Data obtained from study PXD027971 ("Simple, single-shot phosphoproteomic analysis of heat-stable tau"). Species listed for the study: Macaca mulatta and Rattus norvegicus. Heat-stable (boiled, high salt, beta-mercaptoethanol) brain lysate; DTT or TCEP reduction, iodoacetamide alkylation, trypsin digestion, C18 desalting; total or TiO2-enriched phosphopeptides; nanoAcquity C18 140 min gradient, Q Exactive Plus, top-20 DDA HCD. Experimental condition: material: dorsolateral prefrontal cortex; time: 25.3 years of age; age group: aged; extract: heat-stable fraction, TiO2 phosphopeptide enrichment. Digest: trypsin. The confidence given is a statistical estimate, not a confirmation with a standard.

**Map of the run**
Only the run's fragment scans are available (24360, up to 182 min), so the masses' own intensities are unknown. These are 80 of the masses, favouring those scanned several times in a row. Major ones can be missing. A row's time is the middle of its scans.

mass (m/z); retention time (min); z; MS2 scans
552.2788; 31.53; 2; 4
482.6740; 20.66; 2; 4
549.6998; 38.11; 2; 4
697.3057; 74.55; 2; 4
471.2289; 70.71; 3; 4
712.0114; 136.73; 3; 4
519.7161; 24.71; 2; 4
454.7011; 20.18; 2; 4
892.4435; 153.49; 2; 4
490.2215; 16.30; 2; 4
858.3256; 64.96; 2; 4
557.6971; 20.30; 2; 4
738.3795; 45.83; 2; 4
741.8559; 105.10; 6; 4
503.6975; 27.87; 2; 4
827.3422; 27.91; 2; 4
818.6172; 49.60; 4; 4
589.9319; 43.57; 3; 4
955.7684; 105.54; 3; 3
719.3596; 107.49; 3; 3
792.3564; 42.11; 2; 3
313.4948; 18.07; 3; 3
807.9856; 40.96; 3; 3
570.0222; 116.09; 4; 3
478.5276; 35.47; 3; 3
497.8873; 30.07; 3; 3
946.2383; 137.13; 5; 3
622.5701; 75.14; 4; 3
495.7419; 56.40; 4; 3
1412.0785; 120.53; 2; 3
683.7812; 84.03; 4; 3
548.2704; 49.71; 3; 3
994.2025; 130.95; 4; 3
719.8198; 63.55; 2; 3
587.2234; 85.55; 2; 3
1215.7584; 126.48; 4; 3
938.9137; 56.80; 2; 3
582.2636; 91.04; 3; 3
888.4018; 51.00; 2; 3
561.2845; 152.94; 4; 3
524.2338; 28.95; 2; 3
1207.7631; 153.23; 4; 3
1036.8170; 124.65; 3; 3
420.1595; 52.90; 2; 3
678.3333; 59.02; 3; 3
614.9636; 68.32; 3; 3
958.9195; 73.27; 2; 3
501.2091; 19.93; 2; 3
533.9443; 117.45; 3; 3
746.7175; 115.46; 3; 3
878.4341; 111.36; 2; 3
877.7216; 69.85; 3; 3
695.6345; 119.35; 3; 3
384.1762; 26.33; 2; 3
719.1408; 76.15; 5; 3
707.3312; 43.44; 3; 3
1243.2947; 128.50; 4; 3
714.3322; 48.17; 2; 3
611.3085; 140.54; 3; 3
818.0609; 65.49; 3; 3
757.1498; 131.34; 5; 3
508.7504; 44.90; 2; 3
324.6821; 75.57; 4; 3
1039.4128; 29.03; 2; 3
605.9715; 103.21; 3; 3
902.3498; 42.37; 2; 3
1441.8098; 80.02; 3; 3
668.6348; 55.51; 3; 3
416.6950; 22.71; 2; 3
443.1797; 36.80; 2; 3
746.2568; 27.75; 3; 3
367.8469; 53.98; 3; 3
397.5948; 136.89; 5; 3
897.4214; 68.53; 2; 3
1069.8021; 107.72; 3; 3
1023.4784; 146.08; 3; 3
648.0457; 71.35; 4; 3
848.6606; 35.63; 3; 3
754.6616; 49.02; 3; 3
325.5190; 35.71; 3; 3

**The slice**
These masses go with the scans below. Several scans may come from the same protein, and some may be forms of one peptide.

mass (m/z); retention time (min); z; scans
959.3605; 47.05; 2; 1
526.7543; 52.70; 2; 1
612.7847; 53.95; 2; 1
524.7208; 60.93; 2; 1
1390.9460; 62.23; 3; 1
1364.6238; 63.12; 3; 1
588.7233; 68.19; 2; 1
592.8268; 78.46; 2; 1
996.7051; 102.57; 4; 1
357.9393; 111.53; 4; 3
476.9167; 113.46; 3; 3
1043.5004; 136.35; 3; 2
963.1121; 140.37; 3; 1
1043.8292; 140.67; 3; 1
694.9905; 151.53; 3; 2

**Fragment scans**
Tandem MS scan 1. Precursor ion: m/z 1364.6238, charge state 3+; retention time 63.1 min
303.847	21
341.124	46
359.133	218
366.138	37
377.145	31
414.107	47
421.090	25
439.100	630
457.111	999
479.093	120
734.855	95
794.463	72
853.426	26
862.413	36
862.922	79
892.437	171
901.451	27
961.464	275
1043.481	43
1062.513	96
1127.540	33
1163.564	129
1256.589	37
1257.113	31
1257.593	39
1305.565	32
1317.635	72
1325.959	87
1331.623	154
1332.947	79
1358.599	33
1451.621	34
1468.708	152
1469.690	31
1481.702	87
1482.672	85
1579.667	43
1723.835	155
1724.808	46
Annotation: 961.46 [y9], 1062.51 [y10], 1163.56 [y11], 1468.71 [y14], 734.86 [y14++], 1723.84 [y17], 862.41 [y17++], 1256.59 [y25++], 1043.48 [b9], 1451.62 [b12], 1579.67 [b13], 853.43 [y17-H2O++], 1305.57 [b11-H2O], 1481.70 [b13-H3PO4], 1331.62 [precursor-H3PO4+++], 1358.60 [precursor-NH3+++], 862.92 [y17++ 13C]
Ranked matches:
#1 TQSEESRPQS(ph)LQQPATSTTETPASPAHTTPQTQSTSGR picked at isotope +1: very weak
#2 TQS(ph)EESRPQSLQQPATSTTETPASPAHTTPQTQSTSGR picked at isotope +1: very weak
#3 TQSEES(ph)RPQSLQQPATSTTETPASPAHTTPQTQSTSGR picked at isotope +1: very weak
#4 T(ph)QSEESRPQSLQQPATSTTETPASPAHTTPQTQSTSGR picked at isotope +1: very weak
Same sequence; the site is what is uncertain.
Protein: Cyclic AMP-dependent transcription factor ATF-2 (ATF2, G7N8C8), if the peptide is right

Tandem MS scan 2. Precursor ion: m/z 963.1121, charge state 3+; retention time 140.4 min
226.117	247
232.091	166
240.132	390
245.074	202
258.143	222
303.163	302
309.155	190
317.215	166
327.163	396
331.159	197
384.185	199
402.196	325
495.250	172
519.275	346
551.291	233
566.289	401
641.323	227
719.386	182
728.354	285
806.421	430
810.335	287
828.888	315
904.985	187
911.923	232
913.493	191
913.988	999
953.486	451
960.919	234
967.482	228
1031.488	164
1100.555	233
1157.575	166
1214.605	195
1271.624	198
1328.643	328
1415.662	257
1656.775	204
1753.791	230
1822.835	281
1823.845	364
Annotation: -
Ranked matches: no reliable match

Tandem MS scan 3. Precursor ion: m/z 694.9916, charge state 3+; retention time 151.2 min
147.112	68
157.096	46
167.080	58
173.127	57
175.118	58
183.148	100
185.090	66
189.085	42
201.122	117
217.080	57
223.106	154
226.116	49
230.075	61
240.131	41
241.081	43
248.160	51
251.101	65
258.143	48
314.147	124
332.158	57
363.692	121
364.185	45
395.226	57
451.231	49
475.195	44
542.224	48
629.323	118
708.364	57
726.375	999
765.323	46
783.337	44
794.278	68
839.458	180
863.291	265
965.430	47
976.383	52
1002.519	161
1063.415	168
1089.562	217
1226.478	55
Annotation: 147.11 [y1], 248.16 [y2], 395.23 [y3], 629.32 [y5], 726.38 [y6], 363.69 [y6++], 839.46 [y7], 1002.52 [y8], 1089.56 [y9], 230.08 [b2], 794.28 [b7], 708.36 [y6-H2O], 542.22 [b5-H3PO4], 783.34 [b8-H3PO4], 863.29 [b8-H2O], 976.38 [b9-H2O], 1063.42 [b10-H2O], 1226.48 [b11-H2O], 157.10 [PS-CO internal], 167.08 [PS-H2O internal], 173.13 [SI-CO internal], 185.09 [PS internal], 201.12 [SI internal], 223.11 [SY-CO internal], 240.13 [GSI-H2O internal], 251.10 [SY internal], 258.14 [GSI internal], 314.15 [PSF-H2O internal], 332.16 [PSF internal], 364.19 [ISY internal]
Ranked matches:
#1 NDSRS(ph)PGSISYLPSFFTK: moderate
#2 NDS(ph)RSPGSISYLPSFFTK: very weak
Same sequence; the site is what is uncertain.
Protein: Nuclear receptor corepressor 1 (EGK_08239, G7NJ06)

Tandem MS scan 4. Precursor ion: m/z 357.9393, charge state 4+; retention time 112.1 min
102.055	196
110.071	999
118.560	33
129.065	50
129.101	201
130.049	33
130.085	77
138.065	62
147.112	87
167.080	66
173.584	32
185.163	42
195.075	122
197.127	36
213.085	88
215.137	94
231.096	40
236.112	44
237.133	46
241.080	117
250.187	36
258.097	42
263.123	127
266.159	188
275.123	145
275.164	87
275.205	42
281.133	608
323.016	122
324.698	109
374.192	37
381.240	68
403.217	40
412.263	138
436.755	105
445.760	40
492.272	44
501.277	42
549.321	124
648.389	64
Annotation: 147.11 [y1], 412.26 [y3], 549.32 [y4], 275.16 [y4++], 648.39 [y5], 324.70 [y5++], 129.10 [y1-H2O], 130.09 [y1-NH3], 266.16 [y2-H2O], 403.22 [HKH internal], 102.06 [imm(E)], 110.07 [imm(H)]
Ranked matches:
#1 TNEDHLAVHKHK: moderate
Protein: Cyclic AMP-dependent transcription factor ATF-2 (ATF2, G7N8C8), if the peptide is right

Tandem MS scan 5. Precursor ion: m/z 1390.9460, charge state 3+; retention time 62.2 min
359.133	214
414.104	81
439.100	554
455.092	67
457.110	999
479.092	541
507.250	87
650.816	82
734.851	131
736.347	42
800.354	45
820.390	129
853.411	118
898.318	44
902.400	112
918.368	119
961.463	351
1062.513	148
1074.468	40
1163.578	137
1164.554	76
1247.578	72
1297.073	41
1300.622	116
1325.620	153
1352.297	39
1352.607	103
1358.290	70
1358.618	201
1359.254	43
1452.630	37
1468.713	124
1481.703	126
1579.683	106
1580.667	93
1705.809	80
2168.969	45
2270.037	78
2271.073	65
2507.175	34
Annotation: 507.25 [y5], 736.35 [y7], 961.46 [y9], 1062.51 [y10], 1163.58 [y11], 1300.62 [y12], 650.82 [y12++], 1468.71 [y14], 734.85 [y14++], 902.40 [y17++], 898.32 [b7], 1579.68 [b13], 1705.81 [y17-H3PO4], 853.41 [y17-H3PO4++], 1247.58 [y25-H3PO4++], 800.35 [b7-H3PO4], 1481.70 [b13-H3PO4], 2168.97 [b20-H3PO4], 2270.04 [b21-H3PO4], 1358.29 [precursor-H3PO4+++], 1358.62 [precursor-H3PO4+++ 13C]
Ranked matches:
#1 T(ph)QSEESRPQSLQQPATSTTETPAS(ph)PAHTTPQTQSTSGR: weak
#2 TQS(ph)EESRPQSLQQPATSTTETPAS(ph)PAHTTPQTQSTSGR: very weak
#3 TQSEES(ph)RPQSLQQPATSTTETPAS(ph)PAHTTPQTQSTSGR: very weak
Same sequence; the site is what is uncertain.
Protein: Cyclic AMP-dependent transcription factor ATF-2 (ATF2, G7N8C8)

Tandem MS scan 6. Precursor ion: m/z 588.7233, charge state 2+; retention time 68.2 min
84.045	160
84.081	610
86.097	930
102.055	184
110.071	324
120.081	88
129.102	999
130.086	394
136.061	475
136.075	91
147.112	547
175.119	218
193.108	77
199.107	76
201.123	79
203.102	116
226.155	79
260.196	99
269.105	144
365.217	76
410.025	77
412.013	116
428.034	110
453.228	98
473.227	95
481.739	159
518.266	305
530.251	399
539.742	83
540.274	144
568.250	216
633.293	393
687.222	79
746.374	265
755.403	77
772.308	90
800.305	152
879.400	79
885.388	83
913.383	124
Annotation: 147.11 [y1], 365.22 [y3], 755.40 [y6], 129.10 [y1-H2O], 130.09 [y1-NH3], 201.12 [y2-NH3], 539.74 [precursor-H3PO4++], 84.08 [imm(K-NH3)], 120.08 [imm(F)]
Ranked matches:
#1 S(ph)S(ph)SFKDFAK: weak
#2 S(ph)SS(ph)FKDFAK: very weak
#3 SS(ph)S(ph)FKDFAK: very weak
Same sequence; the site is what is uncertain.
Protein: SAM and SH3 domain-containing protein 3 (EGK_20917, A0A8J8Y087)

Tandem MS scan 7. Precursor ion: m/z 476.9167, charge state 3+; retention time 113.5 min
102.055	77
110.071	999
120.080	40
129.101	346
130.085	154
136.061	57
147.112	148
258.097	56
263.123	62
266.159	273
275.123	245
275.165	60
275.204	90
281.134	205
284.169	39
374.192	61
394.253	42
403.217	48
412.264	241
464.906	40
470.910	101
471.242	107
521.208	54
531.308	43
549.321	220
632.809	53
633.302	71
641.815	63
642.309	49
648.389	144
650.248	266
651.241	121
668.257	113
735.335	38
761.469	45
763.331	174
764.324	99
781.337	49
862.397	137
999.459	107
Annotation: 147.11 [y1], 284.17 [y2], 412.26 [y3], 549.32 [y4], 275.17 [y4++], 648.39 [y5], 781.34 [b7], 641.82 [b11++], 129.10 [y1-H2O], 130.09 [y1-NH3], 266.16 [y2-H2O], 394.25 [y3-H2O], 531.31 [y4-H2O], 763.33 [b7-H2O], 862.40 [b8-H2O], 999.46 [b9-H2O], 632.81 [b11-H2O++], 633.30 [b11-NH3++], 470.91 [precursor-H2O+++], 471.24 [precursor-NH3+++], 403.22 [HKH internal], 102.06 [imm(E)], 110.07 [imm(H)]
Ranked matches:
#1 TNEDHLAVHKHK: moderate
#2 TNEDHALVHKHK: very weak
Two adjacent residues could be the other way round.
Protein: Cyclic AMP-dependent transcription factor ATF-2 (ATF2, G7N8C8), if the peptide is right

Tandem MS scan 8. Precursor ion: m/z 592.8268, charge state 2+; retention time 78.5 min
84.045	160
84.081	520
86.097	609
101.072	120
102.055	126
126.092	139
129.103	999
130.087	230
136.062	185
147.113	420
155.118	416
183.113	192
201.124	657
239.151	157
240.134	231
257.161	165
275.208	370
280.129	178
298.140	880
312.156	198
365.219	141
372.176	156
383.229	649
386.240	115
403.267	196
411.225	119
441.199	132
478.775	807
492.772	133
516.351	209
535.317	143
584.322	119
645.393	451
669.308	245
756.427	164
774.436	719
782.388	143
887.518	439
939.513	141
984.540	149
Annotation: 147.11 [y1], 275.21 [y2], 403.27 [y3], 516.35 [y4], 645.39 [y5], 312.16 [b3], 669.31 [b6], 782.39 [b7], 129.10 [y1-H2O], 130.09 [y1-NH3], 386.24 [y3-NH3], 84.05 [a1], 584.32 [precursor-NH3++], 84.08 [imm(K-NH3)], 86.10 [imm(L/I)], 101.07 [imm(Q)], 102.06 [imm(E)]
Ranked matches:
#1 (pyro)-QSLIDELQKK: strong
Protein: Centrosomal protein 290 (Cep290, A0A0G2K929, Rattus norvegicus)

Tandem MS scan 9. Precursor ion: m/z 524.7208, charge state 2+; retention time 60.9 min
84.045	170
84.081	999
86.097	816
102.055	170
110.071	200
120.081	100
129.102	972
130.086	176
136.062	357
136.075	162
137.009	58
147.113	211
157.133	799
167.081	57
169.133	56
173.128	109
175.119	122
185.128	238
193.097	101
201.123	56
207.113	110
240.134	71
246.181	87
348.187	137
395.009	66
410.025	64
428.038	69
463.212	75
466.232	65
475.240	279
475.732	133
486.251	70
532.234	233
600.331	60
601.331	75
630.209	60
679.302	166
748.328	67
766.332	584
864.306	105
Annotation: 147.11 [y1], 348.19 [y4], 463.21 [y5], 630.21 [y6], 864.31 [y8], 185.13 [b2], 129.10 [y1-H2O], 130.09 [y1-NH3], 532.23 [y6-H3PO4], 679.30 [y7-H3PO4], 766.33 [y8-H3PO4], 157.13 [a2], 475.73 [precursor-H3PO4++], 173.13 [LS-CO internal], 201.12 [LS internal], 84.08 [imm(K-NH3)], 86.10 [imm(L/I)], 120.08 [imm(F)]
Ranked matches:
#1 ALSFS(ph)DGGSK: very strong
Protein: Leucine zipper putative tumor suppressor 1 (Lzts1, Q8CFC9, Rattus norvegicus)

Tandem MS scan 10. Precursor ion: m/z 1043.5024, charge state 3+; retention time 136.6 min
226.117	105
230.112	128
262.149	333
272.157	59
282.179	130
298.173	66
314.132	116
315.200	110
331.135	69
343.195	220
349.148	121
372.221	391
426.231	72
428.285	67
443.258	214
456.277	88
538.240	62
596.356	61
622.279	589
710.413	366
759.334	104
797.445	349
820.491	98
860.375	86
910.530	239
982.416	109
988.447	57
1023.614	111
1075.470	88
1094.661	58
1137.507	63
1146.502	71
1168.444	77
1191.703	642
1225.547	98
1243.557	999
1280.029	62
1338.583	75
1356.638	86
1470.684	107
Annotation: 372.22 [y3], 443.26 [y4], 710.41 [y7], 797.45 [y8], 910.53 [y9], 1023.61 [y10], 1094.66 [y11], 1191.70 [y12], 596.36 [y12++], 349.15 [b3], 426.23 [y4-NH3], 331.14 [b3-H2O], 1137.51 [b10-H2O], 1338.58 [b12-H3PO4], 226.12 [PQ internal], 282.18 [PAL internal], 298.17 [LSP internal], 314.13 [PTD internal]
Ranked matches:
#1 NSFSFSDEKLNS(ph)PTDSTPALLSPAVAPQK: weak
#2 NSFSFS(ph)DEKLNSPTDSTPALLSPAVAPQK: very weak
#3 NSFS(ph)FSDEKLNSPTDSTPALLSPAVAPQK: very weak
Same sequence; the site is what is uncertain.
Protein: Regulator of cell cycle (RGCC, F6PM60), if the peptide is right

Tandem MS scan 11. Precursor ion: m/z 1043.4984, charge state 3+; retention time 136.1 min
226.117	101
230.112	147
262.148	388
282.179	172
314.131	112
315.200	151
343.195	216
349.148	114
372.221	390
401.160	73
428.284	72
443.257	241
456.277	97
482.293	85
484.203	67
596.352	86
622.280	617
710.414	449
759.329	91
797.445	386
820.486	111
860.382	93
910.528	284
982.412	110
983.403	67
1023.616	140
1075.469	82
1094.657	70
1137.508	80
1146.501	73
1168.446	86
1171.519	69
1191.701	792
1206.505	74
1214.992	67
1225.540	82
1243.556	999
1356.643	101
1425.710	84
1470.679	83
Annotation: 372.22 [y3], 443.26 [y4], 710.41 [y7], 797.45 [y8], 910.53 [y9], 1023.62 [y10], 1094.66 [y11], 1191.70 [y12], 596.35 [y12++], 349.15 [b3], 1137.51 [b10-H2O], 282.18 [PAL internal], 314.13 [PTD internal], 401.16 [PTDS internal], 482.29 [PALLS internal]
Ranked matches:
#1 NSFSFSDEKLNS(ph)PTDSTPALLSPAVAPQK: weak
#2 NSFS(ph)FSDEKLNSPTDSTPALLSPAVAPQK: very weak
#3 NSFSFS(ph)DEKLNSPTDSTPALLSPAVAPQK: very weak
Same sequence; the site is what is uncertain.
Protein: Regulator of cell cycle (RGCC, F6PM60), if the peptide is right

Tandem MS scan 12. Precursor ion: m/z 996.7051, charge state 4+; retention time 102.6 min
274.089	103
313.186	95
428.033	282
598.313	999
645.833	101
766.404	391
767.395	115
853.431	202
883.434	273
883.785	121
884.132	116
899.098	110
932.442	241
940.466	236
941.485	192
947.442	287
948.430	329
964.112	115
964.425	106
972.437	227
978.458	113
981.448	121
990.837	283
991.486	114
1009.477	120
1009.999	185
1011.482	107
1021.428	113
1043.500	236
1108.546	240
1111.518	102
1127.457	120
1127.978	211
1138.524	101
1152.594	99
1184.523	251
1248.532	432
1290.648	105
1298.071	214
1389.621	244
Annotation: 598.31 [y5], 766.40 [y7], 853.43 [y8], 940.47 [y9], 1108.55 [y11], 1127.46 [b22++], 1248.53 [b24++], 1298.07 [b25++], 1290.65 [y13-H3PO4], 645.83 [y13-H3PO4++]
Ranked matches:
#1 GSQSSDSSSSLSSHRYETPSDAIEVIS(ph)PASSPAPPQEK picked at isotope +1: weak
Protein: Nuclear receptor corepressor 1 (EGK_08239, G7NJ06), if the peptide is right

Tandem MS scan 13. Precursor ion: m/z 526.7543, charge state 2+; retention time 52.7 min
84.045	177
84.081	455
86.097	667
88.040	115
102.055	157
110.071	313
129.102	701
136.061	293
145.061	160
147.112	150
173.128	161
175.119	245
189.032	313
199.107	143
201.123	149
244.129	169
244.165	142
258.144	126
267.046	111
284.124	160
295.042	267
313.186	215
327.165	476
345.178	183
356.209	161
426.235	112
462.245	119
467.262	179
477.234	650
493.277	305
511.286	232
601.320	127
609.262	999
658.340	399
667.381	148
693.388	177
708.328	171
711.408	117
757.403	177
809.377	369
Annotation: 147.11 [y1], 244.17 [y2], 609.26 [y5], 708.33 [y6], 809.38 [y7], 145.06 [b2], 244.13 [b3], 345.18 [b4], 129.10 [y1-H2O], 313.19 [y3-H3PO4], 511.29 [y5-H3PO4], 711.41 [y7-H3PO4], 356.21 [y7-H3PO4++], 327.17 [b4-H2O], 426.24 [b5-H2O], 258.14 [GVT internal], 84.08 [imm(K-NH3)]
Ranked matches:
#1 SGVTVPTS(ph)PK: very strong
Protein: Programmed cell death protein 4 (PDCD4, G7N146)

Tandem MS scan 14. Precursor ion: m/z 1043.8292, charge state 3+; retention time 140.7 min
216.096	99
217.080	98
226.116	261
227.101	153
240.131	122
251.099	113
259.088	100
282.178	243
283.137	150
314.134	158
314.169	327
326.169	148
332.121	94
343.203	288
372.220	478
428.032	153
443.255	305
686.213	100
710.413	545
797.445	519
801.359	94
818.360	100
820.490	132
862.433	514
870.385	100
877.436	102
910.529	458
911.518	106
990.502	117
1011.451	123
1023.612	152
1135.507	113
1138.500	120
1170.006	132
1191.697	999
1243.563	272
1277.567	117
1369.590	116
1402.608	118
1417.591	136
Annotation: 372.22 [y3], 443.26 [y4], 710.41 [y7], 797.45 [y8], 910.53 [y9], 1023.61 [y10], 1191.70 [y12], 332.12 [b3-NH3], 1138.50 [b10-NH3], 217.08 [TD internal], 226.12 [PQ internal], 282.18 [PAL internal], 314.13 [PTD internal]
Ranked matches:
#1 NSFSFSDEKLNS(ph)PTDSTPALLSPAVAPQK picked at isotope +1: weak
#2 N(deam)S(ph)FSFSDEKLNSPTDSTPALLSPAVAPQK: very weak
#3 NSFSFSDEKLNSPTDST(ph)PALLSPAVAPQK picked at isotope +1: very weak
#4 NSFS(ph)FSDEKLNSPTDSTPALLSPAVAPQK picked at isotope +1: very weak
Protein: Regulator of cell cycle (RGCC, F6PM60), if the peptide is right

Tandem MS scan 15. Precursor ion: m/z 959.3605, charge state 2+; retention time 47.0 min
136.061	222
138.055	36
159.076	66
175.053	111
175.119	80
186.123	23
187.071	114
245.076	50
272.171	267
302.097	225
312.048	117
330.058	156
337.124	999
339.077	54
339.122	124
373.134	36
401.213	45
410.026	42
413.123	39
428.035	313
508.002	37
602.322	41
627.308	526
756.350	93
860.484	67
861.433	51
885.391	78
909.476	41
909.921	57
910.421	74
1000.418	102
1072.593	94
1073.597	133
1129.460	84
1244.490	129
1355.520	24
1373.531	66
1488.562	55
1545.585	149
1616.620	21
Annotation: 175.12 [y1], 272.17 [y2], 401.21 [y3], 627.31 [y5], 756.35 [y6], 885.39 [y7], 1000.42 [y8], 1129.46 [y9], 1244.49 [y10], 1373.53 [y11], 1488.56 [y12], 1545.59 [y13], 1616.62 [y14], 187.07 [b2], 302.10 [b3], 373.13 [b4], 1355.52 [y11-H2O], 159.08 [a2], 245.08 [DE internal]
Ranked matches:
#1 DADAGDEDEDEEPEEPR: very strong
Protein: Opioid growth factor receptor (OGFR, F7BWX8)

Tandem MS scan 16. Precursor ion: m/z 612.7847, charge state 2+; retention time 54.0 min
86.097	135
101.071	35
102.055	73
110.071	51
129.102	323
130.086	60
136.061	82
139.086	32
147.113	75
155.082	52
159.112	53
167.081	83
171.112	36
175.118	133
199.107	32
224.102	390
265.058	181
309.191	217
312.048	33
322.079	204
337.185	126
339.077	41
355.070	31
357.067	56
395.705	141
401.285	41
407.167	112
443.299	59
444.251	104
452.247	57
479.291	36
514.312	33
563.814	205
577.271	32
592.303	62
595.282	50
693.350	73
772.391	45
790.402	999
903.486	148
Annotation: 175.12 [y1], 592.30 [y6], 693.35 [y7], 790.40 [y8], 395.71 [y8++], 903.49 [y9], 452.25 [y9++], 265.06 [b2], 322.08 [b3], 772.39 [y8-H2O], 167.08 [b2-H3PO4], 224.10 [b3-H3PO4], 337.19 [b4-H3PO4], 155.08 [PG internal], 171.11 [GL internal], 199.11 [PT internal], 86.10 [imm(L/I)]
Ranked matches:
#1 S(ph)PGLPTSTSAAR: very strong
Protein: non-specific serine/threonine protein kinase (TTBK1, F6T5I5)

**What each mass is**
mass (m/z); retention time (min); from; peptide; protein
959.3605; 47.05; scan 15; DADAGDEDEDEEPEEPR; OGFR
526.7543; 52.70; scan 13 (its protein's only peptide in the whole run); SGVTVPTS(ph)PK; PDCD4 (rests on one peptide)
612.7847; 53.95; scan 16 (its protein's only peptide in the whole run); S(ph)PGLPTSTSAAR; TTBK1 (rests on one peptide)
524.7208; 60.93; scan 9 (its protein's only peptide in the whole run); ALSFS(ph)DGGSK; Lzts1 (rests on one peptide)
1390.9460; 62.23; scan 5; T(ph)QSEESRPQSLQQPATSTTETPAS(ph)PAHTTPQTQSTSGR (site uncertain); ATF2
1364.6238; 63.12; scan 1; TQSEESRPQS(ph)LQQPATSTTETPASPAHTTPQTQSTSGR picked at isotope +1 (only a guess); ATF2, if the peptide is right
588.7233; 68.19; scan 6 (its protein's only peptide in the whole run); S(ph)S(ph)SFKDFAK (site uncertain); SAM and SH3 domain-containing protein 3 (A0A8J8Y087) (rests on one peptide)
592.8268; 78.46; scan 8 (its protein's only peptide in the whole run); (pyro)-QSLIDELQKK; Cep290 (rests on one peptide)
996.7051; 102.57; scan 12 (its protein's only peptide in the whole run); GSQSSDSSSSLSSHRYETPSDAIEVIS(ph)PASSPAPPQEK picked at isotope +1 (uncertain); Nuclear receptor corepressor 1 (G7NJ06), if the peptide is right (rests on one peptide)
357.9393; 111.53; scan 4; TNEDHLAVHKHK (uncertain); ATF2, if the peptide is right
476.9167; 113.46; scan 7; TNEDHLAVHKHK (uncertain); ATF2, if the peptide is right
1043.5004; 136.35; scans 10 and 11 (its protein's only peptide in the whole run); NSFSFSDEKLNS(ph)PTDSTPALLSPAVAPQK (only a guess); RGCC, if the peptide is right (rests on one peptide)
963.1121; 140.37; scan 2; unknown; -
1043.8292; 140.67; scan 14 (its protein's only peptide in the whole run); NSFSFSDEKLNS(ph)PTDSTPALLSPAVAPQK picked at isotope +1 (only a guess); RGCC, if the peptide is right (rests on one peptide)
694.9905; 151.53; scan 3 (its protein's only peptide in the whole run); NDSRS(ph)PGSISYLPSFFTK (site uncertain); Nuclear receptor corepressor 1 (G7NJ06) (rests on one peptide)